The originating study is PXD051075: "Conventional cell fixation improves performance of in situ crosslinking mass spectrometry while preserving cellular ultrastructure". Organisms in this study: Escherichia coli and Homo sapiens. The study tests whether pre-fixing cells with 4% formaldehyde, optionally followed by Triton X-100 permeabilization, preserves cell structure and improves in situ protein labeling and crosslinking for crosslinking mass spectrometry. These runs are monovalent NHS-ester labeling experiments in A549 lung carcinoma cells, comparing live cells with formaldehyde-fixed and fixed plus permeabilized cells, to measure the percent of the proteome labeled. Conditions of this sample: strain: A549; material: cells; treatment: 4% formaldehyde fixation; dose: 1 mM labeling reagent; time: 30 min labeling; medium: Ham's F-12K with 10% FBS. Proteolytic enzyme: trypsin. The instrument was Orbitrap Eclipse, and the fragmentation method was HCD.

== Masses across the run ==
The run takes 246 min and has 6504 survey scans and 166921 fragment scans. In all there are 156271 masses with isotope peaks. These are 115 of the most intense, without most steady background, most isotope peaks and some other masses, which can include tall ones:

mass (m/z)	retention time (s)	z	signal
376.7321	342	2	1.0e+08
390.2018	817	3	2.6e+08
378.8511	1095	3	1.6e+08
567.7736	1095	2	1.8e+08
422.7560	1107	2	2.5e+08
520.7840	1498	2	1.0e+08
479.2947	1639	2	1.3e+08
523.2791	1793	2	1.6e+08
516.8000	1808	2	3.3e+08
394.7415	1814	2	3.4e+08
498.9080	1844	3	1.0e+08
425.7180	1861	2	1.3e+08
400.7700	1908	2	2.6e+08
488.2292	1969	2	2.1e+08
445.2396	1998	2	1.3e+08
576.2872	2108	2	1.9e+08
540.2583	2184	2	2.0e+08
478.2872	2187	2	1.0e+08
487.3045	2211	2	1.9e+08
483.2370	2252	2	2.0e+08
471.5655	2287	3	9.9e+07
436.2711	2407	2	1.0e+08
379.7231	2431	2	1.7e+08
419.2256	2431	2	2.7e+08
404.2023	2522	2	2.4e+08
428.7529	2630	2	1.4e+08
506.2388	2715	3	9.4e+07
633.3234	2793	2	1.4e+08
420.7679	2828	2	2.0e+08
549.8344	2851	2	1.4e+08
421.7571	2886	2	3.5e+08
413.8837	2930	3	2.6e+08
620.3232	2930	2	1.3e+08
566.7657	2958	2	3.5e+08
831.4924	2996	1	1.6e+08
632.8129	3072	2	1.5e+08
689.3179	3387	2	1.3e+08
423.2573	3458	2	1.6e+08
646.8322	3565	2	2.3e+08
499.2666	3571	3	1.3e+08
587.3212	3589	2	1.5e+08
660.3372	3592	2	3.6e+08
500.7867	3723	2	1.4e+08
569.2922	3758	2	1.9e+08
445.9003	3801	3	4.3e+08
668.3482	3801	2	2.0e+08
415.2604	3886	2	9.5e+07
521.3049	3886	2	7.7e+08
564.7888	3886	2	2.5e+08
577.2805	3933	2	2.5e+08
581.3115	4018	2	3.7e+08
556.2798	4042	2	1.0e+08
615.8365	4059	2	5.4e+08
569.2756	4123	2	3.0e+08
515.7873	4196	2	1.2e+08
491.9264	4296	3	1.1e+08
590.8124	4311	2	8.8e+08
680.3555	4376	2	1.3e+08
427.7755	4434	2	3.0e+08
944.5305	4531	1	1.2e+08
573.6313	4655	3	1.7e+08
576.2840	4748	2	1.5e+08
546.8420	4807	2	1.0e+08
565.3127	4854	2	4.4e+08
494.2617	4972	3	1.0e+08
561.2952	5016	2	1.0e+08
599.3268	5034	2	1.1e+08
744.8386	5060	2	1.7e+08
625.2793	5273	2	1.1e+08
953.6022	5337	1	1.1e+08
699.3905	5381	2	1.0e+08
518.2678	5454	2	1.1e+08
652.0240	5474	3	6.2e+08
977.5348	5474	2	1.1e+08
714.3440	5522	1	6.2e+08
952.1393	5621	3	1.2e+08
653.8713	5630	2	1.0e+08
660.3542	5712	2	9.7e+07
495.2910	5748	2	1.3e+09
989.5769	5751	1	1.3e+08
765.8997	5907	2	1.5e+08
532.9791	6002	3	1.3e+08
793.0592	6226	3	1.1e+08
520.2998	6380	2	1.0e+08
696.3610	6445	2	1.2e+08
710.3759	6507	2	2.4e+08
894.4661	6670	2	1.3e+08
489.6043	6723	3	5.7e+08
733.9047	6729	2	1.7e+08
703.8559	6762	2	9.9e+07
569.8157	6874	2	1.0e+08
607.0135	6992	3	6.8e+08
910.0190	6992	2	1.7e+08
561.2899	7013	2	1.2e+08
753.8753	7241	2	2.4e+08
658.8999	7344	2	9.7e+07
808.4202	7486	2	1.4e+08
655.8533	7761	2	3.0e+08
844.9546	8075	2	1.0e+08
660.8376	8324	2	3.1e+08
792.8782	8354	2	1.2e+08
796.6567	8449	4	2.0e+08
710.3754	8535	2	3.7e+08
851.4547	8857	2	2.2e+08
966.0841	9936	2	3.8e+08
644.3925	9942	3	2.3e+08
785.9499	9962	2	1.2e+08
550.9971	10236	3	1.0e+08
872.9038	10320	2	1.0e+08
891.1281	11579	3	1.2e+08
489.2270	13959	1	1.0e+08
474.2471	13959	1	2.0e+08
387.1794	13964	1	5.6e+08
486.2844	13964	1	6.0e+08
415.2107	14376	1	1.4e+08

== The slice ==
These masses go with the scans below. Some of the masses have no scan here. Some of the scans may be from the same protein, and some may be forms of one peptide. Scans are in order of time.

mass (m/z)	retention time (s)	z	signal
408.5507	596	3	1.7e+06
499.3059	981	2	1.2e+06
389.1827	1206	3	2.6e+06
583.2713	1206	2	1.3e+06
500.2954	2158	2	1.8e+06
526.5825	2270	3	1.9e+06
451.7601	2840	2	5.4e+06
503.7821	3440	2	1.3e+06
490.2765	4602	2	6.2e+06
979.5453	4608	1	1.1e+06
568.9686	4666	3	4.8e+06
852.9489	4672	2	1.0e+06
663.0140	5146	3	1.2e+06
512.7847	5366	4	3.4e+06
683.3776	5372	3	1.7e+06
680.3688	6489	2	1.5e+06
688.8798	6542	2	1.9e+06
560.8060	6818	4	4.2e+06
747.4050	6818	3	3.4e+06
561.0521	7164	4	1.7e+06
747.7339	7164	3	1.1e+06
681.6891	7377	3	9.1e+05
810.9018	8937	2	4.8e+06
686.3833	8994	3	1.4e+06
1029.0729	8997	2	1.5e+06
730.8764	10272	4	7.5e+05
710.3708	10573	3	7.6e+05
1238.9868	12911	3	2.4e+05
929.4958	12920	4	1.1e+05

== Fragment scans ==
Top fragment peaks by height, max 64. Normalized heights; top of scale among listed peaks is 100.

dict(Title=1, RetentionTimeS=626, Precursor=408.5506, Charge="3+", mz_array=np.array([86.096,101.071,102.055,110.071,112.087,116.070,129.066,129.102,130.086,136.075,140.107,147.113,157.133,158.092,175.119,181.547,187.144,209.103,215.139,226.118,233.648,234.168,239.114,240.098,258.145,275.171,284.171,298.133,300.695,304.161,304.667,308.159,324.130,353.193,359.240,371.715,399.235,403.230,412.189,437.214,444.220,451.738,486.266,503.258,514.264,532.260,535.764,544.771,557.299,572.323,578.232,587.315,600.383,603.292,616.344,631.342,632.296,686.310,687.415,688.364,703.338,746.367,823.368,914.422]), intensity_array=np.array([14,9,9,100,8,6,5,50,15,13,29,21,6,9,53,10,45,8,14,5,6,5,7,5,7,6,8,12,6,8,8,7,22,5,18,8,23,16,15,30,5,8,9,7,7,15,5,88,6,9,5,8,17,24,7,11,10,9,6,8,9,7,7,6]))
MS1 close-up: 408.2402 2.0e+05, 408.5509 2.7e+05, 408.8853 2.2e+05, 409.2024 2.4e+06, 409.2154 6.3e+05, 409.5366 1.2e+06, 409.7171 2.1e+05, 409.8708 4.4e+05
Candidates, best first:
1) HADIVTTTTHK - almost certain, 99%
Ions assigned: [(86.096, "immonium L/I"), (110.071, "immonium H"), (129.102, "y1-H2O"), (130.086, "y1-NH3"), (147.113, "y1"), (209.103, "b2"), (284.171, "y2"), (324.130, "b3"), (437.214, "b4"), (486.266, "y4"), (587.315, "y5"), (688.364, "y6")]
Looks chimeric with: HGERDVEVER [z=3] - y1 175.119, y2 304.161, y3 403.230, y5 631.342, y6 746.367, b7 823.368

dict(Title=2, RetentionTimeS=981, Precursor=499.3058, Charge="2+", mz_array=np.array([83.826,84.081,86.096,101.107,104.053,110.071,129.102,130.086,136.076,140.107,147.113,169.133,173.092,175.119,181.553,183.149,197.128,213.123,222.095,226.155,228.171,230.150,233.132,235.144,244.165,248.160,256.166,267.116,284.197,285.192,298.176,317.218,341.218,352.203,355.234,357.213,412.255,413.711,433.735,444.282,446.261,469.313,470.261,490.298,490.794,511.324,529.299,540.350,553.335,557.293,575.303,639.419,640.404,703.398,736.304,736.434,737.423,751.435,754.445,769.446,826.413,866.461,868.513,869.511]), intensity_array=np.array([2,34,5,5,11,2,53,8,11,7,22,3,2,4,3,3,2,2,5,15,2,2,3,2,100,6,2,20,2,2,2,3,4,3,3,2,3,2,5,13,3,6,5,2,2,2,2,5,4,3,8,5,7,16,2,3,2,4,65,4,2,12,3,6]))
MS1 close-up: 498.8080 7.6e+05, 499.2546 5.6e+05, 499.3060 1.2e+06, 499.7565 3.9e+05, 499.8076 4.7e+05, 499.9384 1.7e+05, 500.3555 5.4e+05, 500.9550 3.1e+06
Candidates, best first:
1) KGVK[+56.0262]AVDPK - highly likely, 90%
Ions assigned: [(84.081, "immonium K-NH3"), (101.107, "a1"), (129.102, "y1-H2O"), (130.086, "y1-NH3"), (147.113, "y1"), (226.155, "b4-H2O++"), (228.171, "K[+56.0262]A-CO internal"), (244.165, "y2"), (256.166, "K[+56.0262]A internal"), (284.197, "VK[+56.0262] internal"), (285.192, "b3"), (341.218, "GVK[+56.0262] internal"), (355.234, "VK[+56.0262]A internal"), (357.213, "y6++"), (412.255, "GVK[+56.0262]A internal"), (469.313, "b4"), (470.261, "K[+56.0262]AVD internal"), (490.298, "prec-H2O++"), (490.794, "prec-NH3++"), (529.299, "y5"), (540.350, "b5"), (639.419, "b6"), (736.434, "b7-H2O"), (737.423, "b7-NH3"), (754.445, "b7"), (869.511, "y8")]

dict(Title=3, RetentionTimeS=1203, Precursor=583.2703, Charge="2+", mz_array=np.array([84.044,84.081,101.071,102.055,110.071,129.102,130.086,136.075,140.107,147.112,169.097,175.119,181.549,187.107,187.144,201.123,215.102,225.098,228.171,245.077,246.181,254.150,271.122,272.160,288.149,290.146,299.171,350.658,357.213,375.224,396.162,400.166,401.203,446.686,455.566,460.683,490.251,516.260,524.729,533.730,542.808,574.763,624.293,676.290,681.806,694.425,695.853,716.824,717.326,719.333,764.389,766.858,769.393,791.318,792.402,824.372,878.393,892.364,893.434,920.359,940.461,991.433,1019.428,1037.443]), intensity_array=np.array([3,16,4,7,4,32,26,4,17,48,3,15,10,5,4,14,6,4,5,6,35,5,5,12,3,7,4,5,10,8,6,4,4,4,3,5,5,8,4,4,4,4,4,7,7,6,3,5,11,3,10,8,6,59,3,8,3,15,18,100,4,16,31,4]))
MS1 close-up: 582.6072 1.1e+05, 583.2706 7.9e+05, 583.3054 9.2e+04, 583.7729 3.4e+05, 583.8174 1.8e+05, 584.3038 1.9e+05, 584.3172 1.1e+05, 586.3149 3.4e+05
Candidates, best first:
1) MREVC[+57.0215]DEVK - almost certain, 99%
Ions assigned: [(84.044, "immonium E-H2O"), (84.081, "immonium K-NH3"), (102.055, "immonium E"), (129.102, "y1-H2O"), (130.086, "y1-NH3"), (147.112, "y1"), (228.171, "y2-H2O"), (245.077, "DE internal"), (246.181, "y2"), (271.122, "b2-NH3"), (288.149, "b2"), (357.213, "y3-H2O"), (375.224, "y3"), (396.162, "b6++"), (400.166, "b3-NH3"), (460.683, "b7++"), (490.251, "y4"), (516.260, "b4"), (676.290, "b5"), (791.318, "b6"), (878.393, "y7"), (892.364, "a7"), (920.359, "b7"), (991.433, "a8"), (1019.428, "b8")]

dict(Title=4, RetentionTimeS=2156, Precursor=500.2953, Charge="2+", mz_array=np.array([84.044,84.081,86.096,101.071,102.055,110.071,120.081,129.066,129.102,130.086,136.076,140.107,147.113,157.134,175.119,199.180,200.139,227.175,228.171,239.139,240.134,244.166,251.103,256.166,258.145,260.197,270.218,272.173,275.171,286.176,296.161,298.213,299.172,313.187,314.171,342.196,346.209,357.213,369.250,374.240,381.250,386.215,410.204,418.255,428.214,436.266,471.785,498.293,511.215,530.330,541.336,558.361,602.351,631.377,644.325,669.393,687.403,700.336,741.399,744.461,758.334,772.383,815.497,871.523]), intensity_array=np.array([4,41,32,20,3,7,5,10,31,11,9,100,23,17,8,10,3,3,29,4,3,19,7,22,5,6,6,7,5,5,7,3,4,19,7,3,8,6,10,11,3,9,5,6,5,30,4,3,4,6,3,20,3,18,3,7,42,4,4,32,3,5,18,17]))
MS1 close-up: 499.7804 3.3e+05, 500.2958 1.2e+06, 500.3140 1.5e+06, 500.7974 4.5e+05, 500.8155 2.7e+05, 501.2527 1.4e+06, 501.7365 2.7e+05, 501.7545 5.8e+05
Candidates, best first:
1) GAK[+56.0262]EK[+56.0262]NLK - highly likely, 90%
Ions assigned: [(84.044, "immonium E-H2O"), (84.081, "immonium K-NH3"), (86.096, "immonium L/I"), (101.071, "a2"), (102.055, "immonium E"), (129.066, "b2"), (129.102, "y1-H2O"), (130.086, "y1-NH3"), (147.113, "y1"), (260.197, "y2"), (296.161, "b3-NH3"), (313.187, "b3"), (357.213, "y3-NH3"), (374.240, "y3"), (410.204, "EK[+56.0262]N-H2O internal"), (428.214, "EK[+56.0262]N internal"), (436.266, "y6++"), (471.785, "y7++"), (498.293, "K[+56.0262]EK[+56.0262] internal"), (541.336, "y4-NH3"), (558.361, "y4"), (669.393, "y5-H2O"), (687.403, "y5"), (871.523, "y6")]

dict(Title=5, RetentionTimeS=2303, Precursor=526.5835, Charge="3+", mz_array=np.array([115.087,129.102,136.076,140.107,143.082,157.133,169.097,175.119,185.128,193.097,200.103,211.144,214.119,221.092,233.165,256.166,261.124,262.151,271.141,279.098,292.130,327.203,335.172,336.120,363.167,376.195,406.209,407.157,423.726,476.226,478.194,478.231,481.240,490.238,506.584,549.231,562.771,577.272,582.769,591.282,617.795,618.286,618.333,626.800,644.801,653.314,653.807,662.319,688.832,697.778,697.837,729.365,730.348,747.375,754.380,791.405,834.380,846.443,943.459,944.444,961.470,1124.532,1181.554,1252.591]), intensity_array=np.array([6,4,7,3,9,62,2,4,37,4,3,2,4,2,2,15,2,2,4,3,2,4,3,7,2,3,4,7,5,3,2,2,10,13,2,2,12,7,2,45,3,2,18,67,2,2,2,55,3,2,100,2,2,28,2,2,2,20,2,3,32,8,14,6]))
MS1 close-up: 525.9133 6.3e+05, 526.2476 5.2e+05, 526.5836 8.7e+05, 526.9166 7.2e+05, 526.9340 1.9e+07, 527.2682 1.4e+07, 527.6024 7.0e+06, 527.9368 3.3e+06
Candidates, best first:
1) K[+56.0262]TPC[+57.0215]GEGSKTWDR - less likely, 15%
2) KTPC[+57.0215]GEGSK[+56.0262]TWDR - less likely, 15%
3) something else - more likely than not, 70%
Ions assigned (top candidate): [(157.133, "a1"), (175.119, "y1"), (292.130, "b5-NH3++"), (476.226, "y3"), (577.272, "y4"), (644.801, "b11++")]

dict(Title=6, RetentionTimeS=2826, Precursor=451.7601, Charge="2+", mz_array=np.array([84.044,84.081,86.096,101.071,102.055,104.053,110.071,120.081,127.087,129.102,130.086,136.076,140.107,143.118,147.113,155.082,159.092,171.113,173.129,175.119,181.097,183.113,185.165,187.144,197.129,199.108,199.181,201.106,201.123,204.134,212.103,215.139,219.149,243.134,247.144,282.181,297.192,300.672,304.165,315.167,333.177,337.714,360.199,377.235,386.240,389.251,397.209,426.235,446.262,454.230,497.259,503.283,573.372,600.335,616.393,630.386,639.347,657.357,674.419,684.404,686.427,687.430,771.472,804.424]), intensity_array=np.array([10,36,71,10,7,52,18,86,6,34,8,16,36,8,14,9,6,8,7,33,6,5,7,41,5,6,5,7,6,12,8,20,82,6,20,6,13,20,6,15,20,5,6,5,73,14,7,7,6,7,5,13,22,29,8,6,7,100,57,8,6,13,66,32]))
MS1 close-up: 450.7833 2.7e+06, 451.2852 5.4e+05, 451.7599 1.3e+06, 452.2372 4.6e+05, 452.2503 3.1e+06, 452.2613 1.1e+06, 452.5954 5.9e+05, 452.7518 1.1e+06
Candidates, best first:
1) MPTK[+56.0262]TLR - highly likely, 90%
Ions assigned: [(86.096, "immonium L/I"), (104.053, "immonium M"), (175.119, "y1"), (201.106, "a2"), (337.714, "y5++"), (377.235, "y6-H2O++"), (386.240, "y6++"), (389.251, "y3"), (573.372, "y4"), (674.419, "y5"), (771.472, "y6")]

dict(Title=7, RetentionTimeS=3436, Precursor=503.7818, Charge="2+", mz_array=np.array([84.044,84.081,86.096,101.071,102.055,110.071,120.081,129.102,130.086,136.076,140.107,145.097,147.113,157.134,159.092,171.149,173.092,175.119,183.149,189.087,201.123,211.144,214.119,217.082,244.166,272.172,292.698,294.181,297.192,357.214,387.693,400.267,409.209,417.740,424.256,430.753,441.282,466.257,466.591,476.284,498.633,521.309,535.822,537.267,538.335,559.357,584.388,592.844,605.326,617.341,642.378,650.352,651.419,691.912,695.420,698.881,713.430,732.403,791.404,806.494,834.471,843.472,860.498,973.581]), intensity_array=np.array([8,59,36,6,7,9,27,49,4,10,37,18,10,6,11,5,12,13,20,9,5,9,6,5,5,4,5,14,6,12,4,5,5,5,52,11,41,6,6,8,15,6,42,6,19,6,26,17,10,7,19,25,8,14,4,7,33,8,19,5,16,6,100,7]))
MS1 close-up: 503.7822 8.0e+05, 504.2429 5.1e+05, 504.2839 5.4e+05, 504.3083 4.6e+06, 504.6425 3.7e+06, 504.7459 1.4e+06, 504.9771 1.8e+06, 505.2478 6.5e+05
Candidates, best first:
1) TAK[+56.0262]LQDFK - more likely than not, 75%
2) something else - less likely, 25%
Ions assigned: [(84.044, "immonium Q-NH3"), (84.081, "immonium K-NH3"), (86.096, "immonium L/I"), (101.071, "immonium Q"), (120.081, "immonium F"), (129.102, "y1-H2O"), (130.086, "y1-NH3"), (145.097, "a2"), (147.113, "y1"), (173.092, "b2"), (294.181, "y2"), (357.214, "b3"), (409.209, "y3"), (417.740, "y6++"), (537.267, "y4"), (650.352, "y5"), (834.471, "y6")]

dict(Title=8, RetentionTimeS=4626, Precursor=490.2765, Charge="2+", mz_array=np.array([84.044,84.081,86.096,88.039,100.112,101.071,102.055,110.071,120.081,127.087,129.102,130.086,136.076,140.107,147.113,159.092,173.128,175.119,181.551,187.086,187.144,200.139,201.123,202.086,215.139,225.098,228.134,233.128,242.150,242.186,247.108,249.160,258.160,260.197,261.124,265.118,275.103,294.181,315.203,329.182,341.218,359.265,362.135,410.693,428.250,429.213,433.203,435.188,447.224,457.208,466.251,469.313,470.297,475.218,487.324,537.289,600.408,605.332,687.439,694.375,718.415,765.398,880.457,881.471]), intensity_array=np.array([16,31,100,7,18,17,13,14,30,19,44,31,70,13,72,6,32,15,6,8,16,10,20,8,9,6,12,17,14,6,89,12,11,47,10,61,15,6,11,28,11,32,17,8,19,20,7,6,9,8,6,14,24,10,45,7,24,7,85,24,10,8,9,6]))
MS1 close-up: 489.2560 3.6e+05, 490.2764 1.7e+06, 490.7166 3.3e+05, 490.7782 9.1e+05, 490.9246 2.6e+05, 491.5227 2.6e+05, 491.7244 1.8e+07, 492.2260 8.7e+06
Candidates, best first:
1) EYSLQVLK - almost certain, 99%
Ions assigned: [(84.044, "immonium E-H2O"), (84.081, "immonium K-NH3"), (86.096, "immonium L/I"), (101.071, "immonium Q"), (102.055, "a1"), (129.102, "y1-H2O"), (130.086, "y1-NH3"), (136.076, "immonium Y"), (147.113, "y1"), (173.128, "SL-CO internal"), (200.139, "QV-CO internal"), (201.123, "SL internal"), (228.134, "QV internal"), (242.150, "LQ internal"), (242.186, "y2-H2O"), (260.197, "y2"), (265.118, "a2"), (275.103, "b2-H2O"), (329.182, "SLQ internal"), (341.218, "LQV internal"), (359.265, "y3"), (362.135, "b3-H2O"), (428.250, "SLQV internal"), (469.313, "y4-H2O"), (470.297, "y4-NH3"), (475.218, "b4-H2O"), (487.324, "y4"), (600.408, "y5"), (687.439, "y6")]

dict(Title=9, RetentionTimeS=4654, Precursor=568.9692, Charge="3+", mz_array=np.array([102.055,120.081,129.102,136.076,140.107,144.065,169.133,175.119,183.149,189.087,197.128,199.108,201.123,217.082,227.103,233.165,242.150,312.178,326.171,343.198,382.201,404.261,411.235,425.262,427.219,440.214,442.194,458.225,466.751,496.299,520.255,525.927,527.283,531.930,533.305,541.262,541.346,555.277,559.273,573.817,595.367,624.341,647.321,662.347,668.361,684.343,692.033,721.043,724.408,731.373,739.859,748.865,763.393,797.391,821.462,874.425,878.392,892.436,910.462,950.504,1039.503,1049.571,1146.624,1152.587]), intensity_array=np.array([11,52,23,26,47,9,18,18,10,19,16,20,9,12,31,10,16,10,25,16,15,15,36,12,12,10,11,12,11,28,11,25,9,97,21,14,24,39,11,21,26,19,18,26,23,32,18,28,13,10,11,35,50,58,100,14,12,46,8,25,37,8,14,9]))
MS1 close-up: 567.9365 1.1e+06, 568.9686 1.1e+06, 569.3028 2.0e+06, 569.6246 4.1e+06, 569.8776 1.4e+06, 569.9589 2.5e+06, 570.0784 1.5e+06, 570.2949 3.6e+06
Candidates, best first:
1) DTGK[+56.0262]TPVEPEVAIHR - highly likely, 90%
Ions assigned: [(102.055, "immonium E"), (175.119, "y1"), (189.087, "a2"), (217.082, "b2"), (312.178, "y2"), (326.171, "PVE internal"), (343.198, "TGK[+56.0262] internal"), (411.235, "y7++"), (425.262, "y3"), (427.219, "TPVE internal"), (440.214, "b4-H2O"), (458.225, "b4"), (466.751, "y8-H2O++"), (496.299, "y4"), (541.262, "b5-H2O"), (559.273, "b5"), (573.817, "y10++"), (595.367, "y5"), (624.341, "y11++"), (724.408, "y6"), (821.462, "y7"), (950.504, "y8"), (1049.571, "y9"), (1146.624, "y10")]

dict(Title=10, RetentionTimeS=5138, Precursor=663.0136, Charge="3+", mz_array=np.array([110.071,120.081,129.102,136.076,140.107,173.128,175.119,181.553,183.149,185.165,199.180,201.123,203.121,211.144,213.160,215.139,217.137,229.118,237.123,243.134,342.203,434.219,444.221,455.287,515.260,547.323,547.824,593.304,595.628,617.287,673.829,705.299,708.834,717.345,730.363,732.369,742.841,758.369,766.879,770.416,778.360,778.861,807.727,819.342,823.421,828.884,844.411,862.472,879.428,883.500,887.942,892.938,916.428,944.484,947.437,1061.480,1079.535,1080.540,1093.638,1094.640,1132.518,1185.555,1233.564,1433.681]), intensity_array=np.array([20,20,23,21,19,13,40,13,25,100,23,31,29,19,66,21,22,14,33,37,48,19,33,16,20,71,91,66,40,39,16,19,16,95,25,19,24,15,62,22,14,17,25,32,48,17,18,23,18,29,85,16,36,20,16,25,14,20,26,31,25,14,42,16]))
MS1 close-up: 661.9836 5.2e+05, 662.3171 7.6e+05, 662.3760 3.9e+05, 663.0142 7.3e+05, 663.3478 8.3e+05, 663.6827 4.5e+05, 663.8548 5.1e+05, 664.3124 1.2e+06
Candidates, best first:
1) VLELVSITANKNTC[+57.0215]PGDR - almost certain, 99%
Ions assigned: [(173.128, "SI-CO internal"), (175.119, "y1"), (185.165, "a2"), (201.123, "SI internal"), (213.160, "b2"), (215.139, "IT internal"), (243.134, "LE internal"), (342.203, "b3"), (444.221, "y4"), (455.287, "b4"), (617.287, "y11++"), (673.829, "y12++"), (705.299, "y6"), (708.834, "y13-NH3++"), (717.345, "y13++"), (758.369, "y14-NH3++"), (766.879, "y14++"), (819.342, "y7"), (823.421, "y15++"), (879.428, "y16-NH3++"), (887.942, "y16++"), (944.484, "y17++"), (947.437, "y8"), (1061.480, "y9"), (1132.518, "y10"), (1233.564, "y11"), (1433.681, "y13")]

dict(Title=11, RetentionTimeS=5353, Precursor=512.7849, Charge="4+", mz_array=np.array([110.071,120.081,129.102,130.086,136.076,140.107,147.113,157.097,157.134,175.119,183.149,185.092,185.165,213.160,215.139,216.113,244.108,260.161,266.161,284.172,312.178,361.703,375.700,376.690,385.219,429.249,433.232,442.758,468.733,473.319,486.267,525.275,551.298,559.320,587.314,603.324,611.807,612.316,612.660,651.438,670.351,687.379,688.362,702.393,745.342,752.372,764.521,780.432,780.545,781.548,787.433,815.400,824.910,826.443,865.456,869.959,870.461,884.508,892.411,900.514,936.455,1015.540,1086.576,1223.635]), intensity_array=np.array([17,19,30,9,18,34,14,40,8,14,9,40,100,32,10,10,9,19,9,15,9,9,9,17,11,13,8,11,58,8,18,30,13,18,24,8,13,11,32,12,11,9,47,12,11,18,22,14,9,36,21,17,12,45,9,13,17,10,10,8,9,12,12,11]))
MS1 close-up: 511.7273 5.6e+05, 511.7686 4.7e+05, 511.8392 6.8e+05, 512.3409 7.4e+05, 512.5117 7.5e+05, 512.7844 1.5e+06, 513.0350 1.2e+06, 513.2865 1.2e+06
Relative to scan 1, this peptide measures about 824.48 Da heavier. The peaks in common include that scan's y1, y2, y4, y5 and y6.
Candidates, best first:
1) VIPSPFK[+56.0262]HADIVTTTTHK - highly likely, 85%
2) something else - less likely, 15%
Ions assigned: [(110.071, "immonium H"), (120.081, "immonium F"), (129.102, "y1-H2O"), (130.086, "y1-NH3"), (147.113, "y1"), (157.097, "PS-CO internal"), (185.092, "PS internal"), (185.165, "a2"), (213.160, "b2"), (266.161, "y2-H2O"), (284.172, "y2"), (385.219, "y3"), (429.249, "PFK[+56.0262] internal"), (486.267, "y4"), (551.298, "y14+++"), (587.314, "y5"), (612.316, "y11++"), (612.660, "y16+++"), (670.351, "y6-H2O"), (688.362, "y6"), (752.372, "PFK[+56.0262]HAD internal"), (787.433, "y7"), (826.443, "y14++"), (869.959, "y15++"), (870.461, "y15++ iso1"), (900.514, "y8"), (1015.540, "y9"), (1086.576, "y10"), (1223.635, "y11")]

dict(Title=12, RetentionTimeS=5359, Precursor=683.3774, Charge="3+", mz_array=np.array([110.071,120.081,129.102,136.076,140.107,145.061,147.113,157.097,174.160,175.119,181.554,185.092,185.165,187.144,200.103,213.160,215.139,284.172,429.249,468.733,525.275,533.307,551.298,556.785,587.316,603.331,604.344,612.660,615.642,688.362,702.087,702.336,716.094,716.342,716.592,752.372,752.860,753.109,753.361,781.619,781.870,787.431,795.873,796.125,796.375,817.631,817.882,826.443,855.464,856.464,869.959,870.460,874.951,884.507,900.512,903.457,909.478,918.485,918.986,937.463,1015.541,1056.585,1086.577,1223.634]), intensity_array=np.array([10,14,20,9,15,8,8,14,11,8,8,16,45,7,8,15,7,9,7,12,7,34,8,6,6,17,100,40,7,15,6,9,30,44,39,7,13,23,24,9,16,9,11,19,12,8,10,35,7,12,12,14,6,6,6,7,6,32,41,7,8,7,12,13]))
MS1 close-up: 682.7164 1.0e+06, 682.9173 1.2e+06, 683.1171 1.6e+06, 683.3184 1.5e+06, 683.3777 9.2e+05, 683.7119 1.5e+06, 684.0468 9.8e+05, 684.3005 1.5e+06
The same neutral mass as scan 11, at another charge and at about the same time. The peaks in common include scan 11's y7, y8, y9, y10, y11, y14++, y15++ and y16+++.
Candidates, best first:
1) VIPSPFK[+56.0262]HADIVTTTTHK - highly likely, 85%
2) something else - less likely, 15%
Ions assigned: [(110.071, "immonium H"), (120.081, "immonium F"), (129.102, "y1-H2O"), (147.113, "y1"), (185.165, "a2"), (213.160, "b2"), (284.172, "y2"), (429.249, "PFK[+56.0262] internal"), (587.316, "y5"), (612.660, "y16+++"), (688.362, "y6"), (752.372, "PFK[+56.0262]HAD internal"), (787.431, "y7"), (826.443, "y14++"), (869.959, "y15++"), (870.460, "y15++ iso1"), (900.512, "y8"), (909.478, "y16-H2O++"), (918.485, "y16++"), (918.986, "y16++ iso1"), (1015.541, "y9"), (1086.577, "y10"), (1223.634, "y11")]

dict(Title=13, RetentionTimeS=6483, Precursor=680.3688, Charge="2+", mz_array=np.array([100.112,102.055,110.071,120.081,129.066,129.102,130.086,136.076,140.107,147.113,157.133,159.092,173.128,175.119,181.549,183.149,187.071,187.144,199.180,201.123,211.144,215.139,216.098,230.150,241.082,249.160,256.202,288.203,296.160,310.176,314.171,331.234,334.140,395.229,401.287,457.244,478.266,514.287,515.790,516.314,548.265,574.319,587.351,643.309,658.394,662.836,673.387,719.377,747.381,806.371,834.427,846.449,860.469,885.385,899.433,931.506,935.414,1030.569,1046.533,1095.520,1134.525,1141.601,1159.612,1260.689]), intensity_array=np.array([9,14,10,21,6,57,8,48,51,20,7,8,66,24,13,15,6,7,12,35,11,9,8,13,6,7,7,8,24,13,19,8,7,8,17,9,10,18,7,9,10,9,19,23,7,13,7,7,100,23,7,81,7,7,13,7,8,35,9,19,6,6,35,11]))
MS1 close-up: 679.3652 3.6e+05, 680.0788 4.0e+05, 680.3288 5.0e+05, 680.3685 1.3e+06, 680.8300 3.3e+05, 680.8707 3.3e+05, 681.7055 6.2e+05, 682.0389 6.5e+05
Candidates, best first:
1) SLEK[+56.0262]VC[+57.0215]ADLIR - highly likely, 90%
Ions assigned: [(102.055, "immonium E"), (173.128, "a2"), (175.119, "y1"), (187.071, "AD internal"), (201.123, "b2"), (288.203, "y2"), (296.160, "EK[+56.0262]-H2O internal"), (314.171, "EK[+56.0262] internal"), (401.287, "y3"), (514.287, "b4"), (515.790, "y8++"), (516.314, "y4"), (587.351, "y5"), (747.381, "y6"), (846.449, "y7"), (1030.569, "y8"), (1141.601, "y9-H2O"), (1159.612, "y9")]

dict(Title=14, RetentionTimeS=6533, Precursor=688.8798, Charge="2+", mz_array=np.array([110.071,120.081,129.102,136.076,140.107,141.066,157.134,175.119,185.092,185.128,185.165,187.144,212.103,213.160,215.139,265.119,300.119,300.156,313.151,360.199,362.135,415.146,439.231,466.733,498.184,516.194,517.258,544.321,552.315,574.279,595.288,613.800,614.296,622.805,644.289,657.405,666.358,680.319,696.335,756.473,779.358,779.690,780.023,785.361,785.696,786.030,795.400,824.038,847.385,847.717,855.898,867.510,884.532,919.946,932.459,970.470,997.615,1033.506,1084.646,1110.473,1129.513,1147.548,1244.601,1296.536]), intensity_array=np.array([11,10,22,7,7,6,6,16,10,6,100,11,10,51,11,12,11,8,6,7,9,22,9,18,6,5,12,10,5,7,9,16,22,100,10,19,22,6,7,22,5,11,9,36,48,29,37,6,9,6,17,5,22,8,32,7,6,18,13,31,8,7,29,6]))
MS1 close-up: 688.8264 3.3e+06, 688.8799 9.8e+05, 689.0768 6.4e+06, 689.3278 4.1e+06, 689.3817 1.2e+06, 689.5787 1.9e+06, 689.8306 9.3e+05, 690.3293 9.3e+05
Candidates, best first:
1) EYSLQVLK[+56.0262]NAR - about even, 40%
2) something else - about even, 60%
Ions assigned: [(136.076, "immonium Y"), (175.119, "y1"), (265.119, "a2"), (360.199, "y3"), (362.135, "b3-H2O"), (544.321, "y4"), (657.405, "y5"), (756.473, "y6"), (867.510, "y7-NH3"), (884.532, "y7"), (997.615, "y8"), (1084.646, "y9")]

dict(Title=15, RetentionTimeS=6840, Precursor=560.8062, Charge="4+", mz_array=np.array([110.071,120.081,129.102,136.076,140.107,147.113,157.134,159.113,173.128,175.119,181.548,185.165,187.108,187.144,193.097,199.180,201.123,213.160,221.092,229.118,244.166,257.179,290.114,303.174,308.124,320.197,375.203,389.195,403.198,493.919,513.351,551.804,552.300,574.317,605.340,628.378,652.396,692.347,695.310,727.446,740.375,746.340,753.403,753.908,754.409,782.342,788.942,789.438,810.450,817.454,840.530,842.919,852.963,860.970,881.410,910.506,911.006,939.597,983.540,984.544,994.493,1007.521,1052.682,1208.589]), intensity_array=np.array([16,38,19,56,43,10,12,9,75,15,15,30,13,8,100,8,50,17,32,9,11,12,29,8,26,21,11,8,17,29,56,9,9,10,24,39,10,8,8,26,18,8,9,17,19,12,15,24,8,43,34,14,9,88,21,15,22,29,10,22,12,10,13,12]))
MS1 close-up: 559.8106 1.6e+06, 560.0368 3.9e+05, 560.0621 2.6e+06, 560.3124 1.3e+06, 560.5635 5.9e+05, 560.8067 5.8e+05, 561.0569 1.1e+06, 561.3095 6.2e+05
Candidates, best first:
1) GYSLVSGGTDNHLVLVDLRPK - almost certain, 99%
Ions assigned: [(110.071, "immonium H"), (129.102, "y1-H2O"), (136.076, "immonium Y"), (147.113, "y1"), (159.113, "VS-CO internal"), (173.128, "SL-CO internal"), (185.165, "LV-CO internal"), (187.108, "VS internal"), (193.097, "a2"), (201.123, "SL internal"), (213.160, "LV internal"), (221.092, "b2"), (229.118, "DL internal"), (244.166, "y2"), (257.179, "y4++"), (290.114, "b3-H2O"), (308.124, "b3"), (403.198, "b4-H2O"), (513.351, "y4"), (574.317, "y16+++"), (628.378, "y5"), (652.396, "y11++"), (727.446, "y6"), (788.942, "y14++"), (789.438, "y14++ iso1"), (817.454, "y15++"), (840.530, "y7"), (860.970, "y16++"), (910.506, "y17++"), (911.006, "y17++ iso1"), (939.597, "y8"), (1052.682, "y9")]

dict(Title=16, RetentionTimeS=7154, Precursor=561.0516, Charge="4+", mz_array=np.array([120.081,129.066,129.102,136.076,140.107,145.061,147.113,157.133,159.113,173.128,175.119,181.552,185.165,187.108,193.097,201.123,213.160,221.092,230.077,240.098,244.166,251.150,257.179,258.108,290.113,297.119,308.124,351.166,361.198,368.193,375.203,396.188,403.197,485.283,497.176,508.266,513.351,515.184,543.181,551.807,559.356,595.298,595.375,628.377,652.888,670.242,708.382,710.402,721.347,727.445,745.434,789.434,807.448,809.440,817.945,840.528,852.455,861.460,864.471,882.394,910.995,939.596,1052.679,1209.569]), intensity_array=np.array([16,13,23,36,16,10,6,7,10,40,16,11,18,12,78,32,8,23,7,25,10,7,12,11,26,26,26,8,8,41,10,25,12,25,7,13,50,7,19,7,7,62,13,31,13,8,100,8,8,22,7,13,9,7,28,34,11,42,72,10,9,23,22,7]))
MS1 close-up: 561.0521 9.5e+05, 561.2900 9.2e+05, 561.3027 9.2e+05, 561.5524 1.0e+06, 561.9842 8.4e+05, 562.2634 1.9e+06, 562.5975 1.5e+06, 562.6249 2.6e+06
Against scan 15, this peptide measures about 0.98 Da heavier. The peaks in common include scan 15's y2, y4, y4++, y5, y6, y7, y8 and y9. Moved by the same mass, divided by the ion's charge: scan 15's y11++ to 652.888, y14++ to 789.434, y15++ to 817.945, y16++ to 861.460, y17++ to 910.995.
Candidates, best first:
1) GYSLVSGGTDN[+0.9840]HLVLVDLRPK - almost certain, 99%
Ions assigned: [(129.102, "y1-H2O"), (136.076, "immonium Y"), (145.061, "SG internal"), (147.113, "y1"), (159.113, "VS-CO internal"), (173.128, "SL-CO internal"), (185.165, "LV-CO internal"), (187.108, "VS internal"), (193.097, "a2"), (201.123, "SL internal"), (213.160, "LV internal"), (221.092, "b2"), (244.166, "y2"), (251.150, "HL internal"), (257.179, "y4++"), (290.113, "b3-H2O"), (308.124, "b3"), (403.197, "b4-H2O"), (513.351, "y4"), (595.375, "y10++"), (628.377, "y5"), (652.888, "y11++"), (710.402, "y12++"), (721.347, "b8"), (727.445, "y6"), (789.434, "y14++"), (817.945, "y15++"), (840.528, "y7"), (852.455, "y16-H2O++"), (861.460, "y16++"), (910.995, "y17++"), (939.596, "y8"), (1052.679, "y9")]

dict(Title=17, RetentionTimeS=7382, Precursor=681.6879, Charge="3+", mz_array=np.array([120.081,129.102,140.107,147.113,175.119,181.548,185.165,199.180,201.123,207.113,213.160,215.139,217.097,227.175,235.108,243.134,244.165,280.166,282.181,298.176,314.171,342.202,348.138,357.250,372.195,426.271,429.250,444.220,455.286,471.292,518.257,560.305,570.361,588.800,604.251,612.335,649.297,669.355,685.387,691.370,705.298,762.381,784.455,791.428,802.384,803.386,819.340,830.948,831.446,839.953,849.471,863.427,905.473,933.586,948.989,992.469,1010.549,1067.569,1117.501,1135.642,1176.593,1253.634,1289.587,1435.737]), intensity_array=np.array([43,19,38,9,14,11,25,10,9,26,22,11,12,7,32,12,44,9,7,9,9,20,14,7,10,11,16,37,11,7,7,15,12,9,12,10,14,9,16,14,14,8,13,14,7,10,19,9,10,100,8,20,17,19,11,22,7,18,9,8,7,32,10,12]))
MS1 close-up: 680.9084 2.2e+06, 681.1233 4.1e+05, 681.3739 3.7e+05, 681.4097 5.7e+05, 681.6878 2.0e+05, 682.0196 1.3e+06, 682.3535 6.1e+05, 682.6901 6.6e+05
Compared with scan 10, this peptide measures about 56.02 Da heavier. The peaks in common include scan 10's b2, b3, b4, y1, y4, y6 and y7. Moved by the same mass: scan 10's y9 to 1117.501, y11 to 1289.587.
Candidates, best first:
1) VLELVSITANK[+56.0262]NTC[+57.0215]PGDR - highly likely, 90%
Ions assigned: [(175.119, "y1"), (185.165, "a2"), (213.160, "b2"), (342.202, "b3"), (444.220, "y4"), (455.286, "b4"), (604.251, "y5"), (705.298, "y6"), (819.340, "y7"), (1117.501, "y9"), (1289.587, "y11")]

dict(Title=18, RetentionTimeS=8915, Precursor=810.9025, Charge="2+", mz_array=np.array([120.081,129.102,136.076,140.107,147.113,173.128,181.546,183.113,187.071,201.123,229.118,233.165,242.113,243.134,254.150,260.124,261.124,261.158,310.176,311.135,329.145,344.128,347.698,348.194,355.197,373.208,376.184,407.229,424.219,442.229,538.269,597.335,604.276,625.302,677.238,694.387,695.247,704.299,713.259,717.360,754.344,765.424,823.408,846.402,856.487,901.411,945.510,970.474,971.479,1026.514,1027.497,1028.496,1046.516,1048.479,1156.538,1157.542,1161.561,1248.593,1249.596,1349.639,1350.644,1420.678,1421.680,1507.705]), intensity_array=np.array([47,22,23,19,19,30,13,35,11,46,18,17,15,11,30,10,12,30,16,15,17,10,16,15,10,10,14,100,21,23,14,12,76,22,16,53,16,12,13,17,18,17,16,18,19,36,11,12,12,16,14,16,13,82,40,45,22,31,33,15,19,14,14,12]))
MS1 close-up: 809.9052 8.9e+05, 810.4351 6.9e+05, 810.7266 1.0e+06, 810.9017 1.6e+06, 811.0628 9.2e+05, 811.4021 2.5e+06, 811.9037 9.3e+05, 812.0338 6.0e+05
Candidates, best first:
1) ISATSIFFESMPYK - almost certain, 99%
Ions assigned: [(120.081, "immonium F"), (129.102, "y1-H2O"), (136.076, "immonium Y"), (147.113, "y1"), (173.128, "a2"), (183.113, "b2-H2O"), (201.123, "b2"), (233.165, "IF-CO internal"), (242.113, "SAT-H2O internal"), (254.150, "b3-H2O"), (260.124, "SAT internal"), (261.124, "PY internal"), (261.158, "IF internal"), (310.176, "y2"), (348.194, "SIF internal"), (355.197, "b4-H2O"), (373.208, "b4"), (407.229, "y3"), (442.229, "b5-H2O"), (538.269, "y4"), (625.302, "y5"), (754.344, "y6"), (901.411, "y7"), (1048.479, "y8"), (1161.561, "y9"), (1248.593, "y10"), (1249.596, "y10 iso1"), (1349.639, "y11"), (1350.644, "y11 iso1"), (1420.678, "y12"), (1421.680, "y12 iso1"), (1507.705, "y13")]

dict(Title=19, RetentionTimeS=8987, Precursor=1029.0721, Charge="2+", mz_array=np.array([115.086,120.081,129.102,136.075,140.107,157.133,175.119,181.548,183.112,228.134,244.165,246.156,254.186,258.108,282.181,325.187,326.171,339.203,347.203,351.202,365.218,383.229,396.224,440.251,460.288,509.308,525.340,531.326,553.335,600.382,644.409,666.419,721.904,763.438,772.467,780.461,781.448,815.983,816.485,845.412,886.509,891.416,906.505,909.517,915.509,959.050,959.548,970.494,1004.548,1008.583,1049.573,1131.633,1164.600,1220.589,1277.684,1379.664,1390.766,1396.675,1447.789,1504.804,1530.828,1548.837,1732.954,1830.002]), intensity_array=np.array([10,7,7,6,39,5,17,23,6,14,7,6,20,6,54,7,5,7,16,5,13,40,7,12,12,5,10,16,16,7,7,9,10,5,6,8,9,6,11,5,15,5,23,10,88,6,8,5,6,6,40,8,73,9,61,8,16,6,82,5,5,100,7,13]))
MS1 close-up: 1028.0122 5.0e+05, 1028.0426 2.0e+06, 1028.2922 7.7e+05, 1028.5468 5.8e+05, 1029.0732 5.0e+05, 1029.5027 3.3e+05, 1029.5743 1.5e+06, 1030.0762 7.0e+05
Candidates, best first:
1) LNPK[+56.0262]TGLIDYNQLALTAR - highly likely, 90%
Ions assigned: [(136.075, "immonium Y"), (175.119, "y1"), (228.134, "b2"), (246.156, "y2"), (254.186, "PK[+56.0262]-CO internal"), (282.181, "PK[+56.0262] internal"), (325.187, "b3"), (347.203, "y3"), (365.218, "PK[+56.0262]T-H2O internal"), (383.229, "PK[+56.0262]T internal"), (396.224, "NPK[+56.0262] internal"), (440.251, "PK[+56.0262]TG internal"), (460.288, "y4"), (509.308, "b4"), (531.326, "y5"), (553.335, "PK[+56.0262]TGL internal"), (644.409, "y6"), (666.419, "PK[+56.0262]TGLI internal"), (763.438, "b7-NH3"), (772.467, "y7"), (780.461, "b7"), (886.509, "y8"), (906.505, "b16++"), (915.509, "y16++"), (1049.573, "y9"), (1164.600, "y10"), (1277.684, "y11"), (1390.766, "y12"), (1447.789, "y13"), (1530.828, "y14-H2O"), (1548.837, "y14"), (1732.954, "y15"), (1830.002, "y16")]

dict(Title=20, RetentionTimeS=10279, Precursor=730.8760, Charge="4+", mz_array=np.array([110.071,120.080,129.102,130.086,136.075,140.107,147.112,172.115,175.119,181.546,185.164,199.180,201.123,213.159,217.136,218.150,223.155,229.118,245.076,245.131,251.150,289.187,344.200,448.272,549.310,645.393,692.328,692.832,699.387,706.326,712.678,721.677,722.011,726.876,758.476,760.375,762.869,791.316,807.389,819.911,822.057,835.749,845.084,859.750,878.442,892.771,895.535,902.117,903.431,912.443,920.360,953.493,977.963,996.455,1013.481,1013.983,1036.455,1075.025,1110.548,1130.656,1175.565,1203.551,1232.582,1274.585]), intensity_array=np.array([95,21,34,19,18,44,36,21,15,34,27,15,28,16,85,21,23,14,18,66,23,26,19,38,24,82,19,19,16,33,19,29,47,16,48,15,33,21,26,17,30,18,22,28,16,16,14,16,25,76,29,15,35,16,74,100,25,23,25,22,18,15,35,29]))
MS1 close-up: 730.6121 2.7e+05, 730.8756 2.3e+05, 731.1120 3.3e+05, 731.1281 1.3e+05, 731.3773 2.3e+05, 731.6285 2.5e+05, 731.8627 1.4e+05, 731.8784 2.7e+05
Against scan 3, the neutral mass is about 1754.95 Da heavier. Shared peaks include scan 3's b6, b7 and y1.
Candidates, best first:
1) MREVC[+57.0215]DEVK[+56.0262]AHLLADMAHISGLVAAK - highly likely, 85%
2) something else - less likely, 15%
Ions assigned: [(110.071, "immonium H"), (129.102, "y1-H2O"), (130.086, "y1-NH3"), (147.112, "y1"), (185.164, "LV-CO internal"), (201.123, "y2-NH3"), (213.159, "LV internal"), (218.150, "y2"), (223.155, "HL-CO internal"), (229.118, "EV internal"), (245.076, "DE internal"), (251.150, "HL internal"), (289.187, "y3"), (448.272, "y9++"), (549.310, "y11++"), (645.393, "y7"), (706.326, "b11++"), (721.677, "b18+++"), (722.011, "b18+++ iso1"), (758.476, "y8"), (762.869, "b12++"), (791.316, "b6"), (807.389, "b21+++"), (845.084, "b22+++"), (895.535, "y9"), (903.431, "b15-H2O++"), (912.443, "b15++"), (920.360, "b7"), (977.963, "b16++"), (1013.481, "b17++"), (1013.983, "b17++ iso1"), (1203.551, "b9"), (1274.585, "b10")]

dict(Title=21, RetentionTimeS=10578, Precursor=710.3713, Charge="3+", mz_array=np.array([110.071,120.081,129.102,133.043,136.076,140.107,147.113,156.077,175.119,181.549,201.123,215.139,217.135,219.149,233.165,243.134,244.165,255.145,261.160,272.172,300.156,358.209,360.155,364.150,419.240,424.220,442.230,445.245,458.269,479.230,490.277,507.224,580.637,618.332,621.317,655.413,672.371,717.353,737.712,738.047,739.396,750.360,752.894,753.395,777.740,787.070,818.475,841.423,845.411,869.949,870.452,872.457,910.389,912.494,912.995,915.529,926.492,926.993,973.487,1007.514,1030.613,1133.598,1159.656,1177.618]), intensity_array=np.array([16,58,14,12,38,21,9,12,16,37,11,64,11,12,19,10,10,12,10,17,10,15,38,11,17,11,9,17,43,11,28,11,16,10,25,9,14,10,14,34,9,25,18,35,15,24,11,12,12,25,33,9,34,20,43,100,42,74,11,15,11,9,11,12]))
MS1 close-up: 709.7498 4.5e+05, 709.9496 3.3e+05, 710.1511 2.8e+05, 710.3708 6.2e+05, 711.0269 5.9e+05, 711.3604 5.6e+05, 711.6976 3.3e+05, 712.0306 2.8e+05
Candidates, best first:
1) ISATSIFFESMPYK[+56.0262]LNPK - about even, 40%
2) something else - about even, 60%
Ions assigned: [(120.081, "immonium F"), (129.102, "y1-H2O"), (136.076, "immonium Y"), (147.113, "y1"), (201.123, "b2"), (244.165, "y2"), (358.209, "y3"), (364.150, "FES internal"), (442.230, "b5-H2O"), (445.245, "PYK[+56.0262] internal"), (458.269, "y7++"), (655.413, "y5"), (672.371, "PYK[+56.0262]LN internal"), (818.475, "y6"), (869.949, "y14-H2O++"), (870.452, "y14-H2O++ iso1"), (915.529, "y7"), (1133.598, "y9")]

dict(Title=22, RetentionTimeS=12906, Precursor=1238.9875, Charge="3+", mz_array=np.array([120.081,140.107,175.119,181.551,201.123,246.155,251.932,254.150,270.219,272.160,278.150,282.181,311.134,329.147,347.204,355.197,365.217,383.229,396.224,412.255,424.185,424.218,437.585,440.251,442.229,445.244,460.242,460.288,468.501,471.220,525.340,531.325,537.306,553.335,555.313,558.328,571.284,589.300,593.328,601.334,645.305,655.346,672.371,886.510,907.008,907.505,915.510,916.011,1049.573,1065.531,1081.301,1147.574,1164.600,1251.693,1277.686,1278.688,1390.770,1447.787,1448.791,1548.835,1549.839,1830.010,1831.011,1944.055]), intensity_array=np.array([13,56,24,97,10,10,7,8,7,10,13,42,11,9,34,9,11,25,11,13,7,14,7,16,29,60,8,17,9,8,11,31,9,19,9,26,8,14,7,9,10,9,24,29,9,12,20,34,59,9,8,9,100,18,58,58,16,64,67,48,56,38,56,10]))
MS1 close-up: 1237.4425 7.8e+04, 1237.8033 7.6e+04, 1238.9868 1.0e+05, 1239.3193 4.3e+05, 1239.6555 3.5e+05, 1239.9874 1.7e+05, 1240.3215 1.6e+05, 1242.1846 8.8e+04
Against scan 19, this peptide measures about 1657.81 Da heavier. Recurring here: scan 19's y9, y10, y11, y12, y13, y14, y16 and y16++.
Candidates, best first:
1) ISATSIFFESMPYK[+56.0262]LNPK[+56.0262]TGLIDYNQLALTAR - highly likely, 90%
Ions assigned: [(120.081, "immonium F"), (175.119, "y1"), (201.123, "b2"), (246.155, "y2"), (254.150, "b3-H2O"), (272.160, "b3"), (282.181, "PK[+56.0262] internal"), (347.204, "y3"), (355.197, "b4-H2O"), (365.217, "PK[+56.0262]T-H2O internal"), (383.229, "PK[+56.0262]T internal"), (396.224, "NPK[+56.0262] internal"), (412.255, "K[+56.0262]LN internal"), (424.185, "FFE internal"), (440.251, "PK[+56.0262]TG internal"), (442.229, "b5-H2O"), (445.244, "PYK[+56.0262] internal"), (460.242, "b5"), (460.288, "y4"), (531.325, "y5"), (553.335, "PK[+56.0262]TGL internal"), (555.313, "b6-H2O"), (558.328, "PYK[+56.0262]L internal"), (672.371, "PYK[+56.0262]LN internal"), (886.510, "y8"), (915.510, "y16++"), (916.011, "y16++ iso1"), (1049.573, "y9"), (1065.531, "b10-H2O"), (1147.574, "y10-NH3"), (1164.600, "y10"), (1277.686, "y11"), (1278.688, "y11 iso1"), (1390.770, "y12"), (1447.787, "y13"), (1448.791, "y13 iso1"), (1548.835, "y14"), (1549.839, "y14 iso1"), (1830.010, "y16"), (1831.011, "y16 iso1"), (1944.055, "y17")]

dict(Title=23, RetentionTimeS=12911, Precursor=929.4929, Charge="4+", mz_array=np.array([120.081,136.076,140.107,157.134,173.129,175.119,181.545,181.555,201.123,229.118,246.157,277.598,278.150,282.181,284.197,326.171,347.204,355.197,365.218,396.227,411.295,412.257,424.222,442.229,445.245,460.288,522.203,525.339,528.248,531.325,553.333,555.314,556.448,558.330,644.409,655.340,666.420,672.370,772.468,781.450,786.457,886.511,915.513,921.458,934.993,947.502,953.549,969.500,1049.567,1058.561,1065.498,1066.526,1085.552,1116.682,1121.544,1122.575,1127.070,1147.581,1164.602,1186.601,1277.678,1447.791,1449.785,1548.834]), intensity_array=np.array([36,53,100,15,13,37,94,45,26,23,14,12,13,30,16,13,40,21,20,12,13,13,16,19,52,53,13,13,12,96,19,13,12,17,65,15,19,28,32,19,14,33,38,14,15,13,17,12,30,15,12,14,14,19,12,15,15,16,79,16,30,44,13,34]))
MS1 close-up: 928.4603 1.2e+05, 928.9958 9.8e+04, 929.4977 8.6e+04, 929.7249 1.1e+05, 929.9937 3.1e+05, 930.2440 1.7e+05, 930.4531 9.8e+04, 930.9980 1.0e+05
Candidates, best first:
1) ISATSIFFESMPYK[+56.0262]LNPK[+56.0262]TGLIDYNQLALTAR - less likely, 35%
2) something else - more likely than not, 65%
Ions assigned: [(120.081, "immonium F"), (136.076, "immonium Y"), (173.129, "a2"), (175.119, "y1"), (201.123, "b2"), (229.118, "ID internal"), (246.157, "y2"), (282.181, "PK[+56.0262] internal"), (284.197, "GLI internal"), (347.204, "y3"), (355.197, "b4-H2O"), (396.227, "NPK[+56.0262] internal"), (412.257, "K[+56.0262]LN internal"), (442.229, "b5-H2O"), (445.245, "PYK[+56.0262] internal"), (460.288, "y4"), (531.325, "y5"), (553.333, "PK[+56.0262]TGL internal"), (555.314, "b6-H2O"), (558.330, "PYK[+56.0262]L internal"), (644.409, "y6"), (666.420, "PK[+56.0262]TGLI internal"), (672.370, "PYK[+56.0262]LN internal"), (772.468, "y7"), (886.511, "y8"), (915.513, "y16++"), (1049.567, "y9"), (1147.581, "y10-NH3"), (1164.602, "y10"), (1277.678, "y11"), (1447.791, "y13"), (1548.834, "y14")]

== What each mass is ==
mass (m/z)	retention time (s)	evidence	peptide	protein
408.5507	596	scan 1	HADIVTTTTHK	SHMT2
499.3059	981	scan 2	KGVK[+56.0262]AVDPK	SHMT2
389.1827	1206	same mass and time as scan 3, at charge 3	MREVC[+57.0215]DEVK	SHMT2
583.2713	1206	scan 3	MREVC[+57.0215]DEVK	SHMT2
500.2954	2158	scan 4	GAK[+56.0262]EK[+56.0262]NLK	RPS20
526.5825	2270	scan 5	K[+56.0262]TPC[+57.0215]GEGSKTWDR (only a guess)	RPS20, if the peptide is right
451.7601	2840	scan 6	MPTK[+56.0262]TLR	RPS20
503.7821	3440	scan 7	TAK[+56.0262]LQDFK (uncertain)	SHMT2, if the peptide is right
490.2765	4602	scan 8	EYSLQVLK	SHMT2
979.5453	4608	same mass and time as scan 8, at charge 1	EYSLQVLK	SHMT2
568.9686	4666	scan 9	DTGK[+56.0262]TPVEPEVAIHR	RPS20
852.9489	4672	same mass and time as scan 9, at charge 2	DTGK[+56.0262]TPVEPEVAIHR	RPS20
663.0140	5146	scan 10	VLELVSITANKNTC[+57.0215]PGDR	SHMT2
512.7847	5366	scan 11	VIPSPFK[+56.0262]HADIVTTTTHK	SHMT2
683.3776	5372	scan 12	VIPSPFK[+56.0262]HADIVTTTTHK	SHMT2
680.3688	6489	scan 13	SLEK[+56.0262]VC[+57.0215]ADLIR	RPS20
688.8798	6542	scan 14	EYSLQVLK[+56.0262]NAR (only a guess)	SHMT2, if the peptide is right
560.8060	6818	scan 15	GYSLVSGGTDNHLVLVDLRPK	SHMT2
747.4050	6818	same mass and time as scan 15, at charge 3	GYSLVSGGTDNHLVLVDLRPK	SHMT2
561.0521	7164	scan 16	GYSLVSGGTDN[+0.9840]HLVLVDLRPK	SHMT2
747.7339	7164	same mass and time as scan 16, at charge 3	GYSLVSGGTDN[+0.9840]HLVLVDLRPK	SHMT2
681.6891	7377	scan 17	VLELVSITANK[+56.0262]NTC[+57.0215]PGDR	SHMT2
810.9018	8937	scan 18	ISATSIFFESMPYK	SHMT2 (or a close relative)
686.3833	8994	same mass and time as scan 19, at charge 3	LNPK[+56.0262]TGLIDYNQLALTAR	SHMT2
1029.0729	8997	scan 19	LNPK[+56.0262]TGLIDYNQLALTAR	SHMT2
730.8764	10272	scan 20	MREVC[+57.0215]DEVK[+56.0262]AHLLADMAHISGLVAAK	SHMT2
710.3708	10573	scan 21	ISATSIFFESMPYK[+56.0262]LNPK (only a guess)	SHMT2, if the peptide is right
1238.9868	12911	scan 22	ISATSIFFESMPYK[+56.0262]LNPK[+56.0262]TGLIDYNQLALTAR	SHMT2
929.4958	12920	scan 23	ISATSIFFESMPYK[+56.0262]LNPK[+56.0262]TGLIDYNQLALTAR (only a guess)	SHMT2, if the peptide is right

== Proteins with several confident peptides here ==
- Scans 1, 2, 3, 8, 10, 11, 12, 15, 16, 17, 18, 19, 20 and 22: 11 peptides of Serine hydroxymethyltransferase, mitochondrial (SHMT2, P34897). These scans cover residues 183-214, 237-280, 294-302, 349-356, 369-389 and 399-416 of its 504 residues. 1 of the peptides could also come from a close relative. Scans 7, 14, 21 and 23 may belong here too.
- Scans 4, 6, 9 and 13: 4 peptides of Small ribosomal subunit protein uS10 (RPS20, P60866). These scans cover residues 5-19, 31-49 and 56-62 of its 119 residues. Scan 5 may belong here too.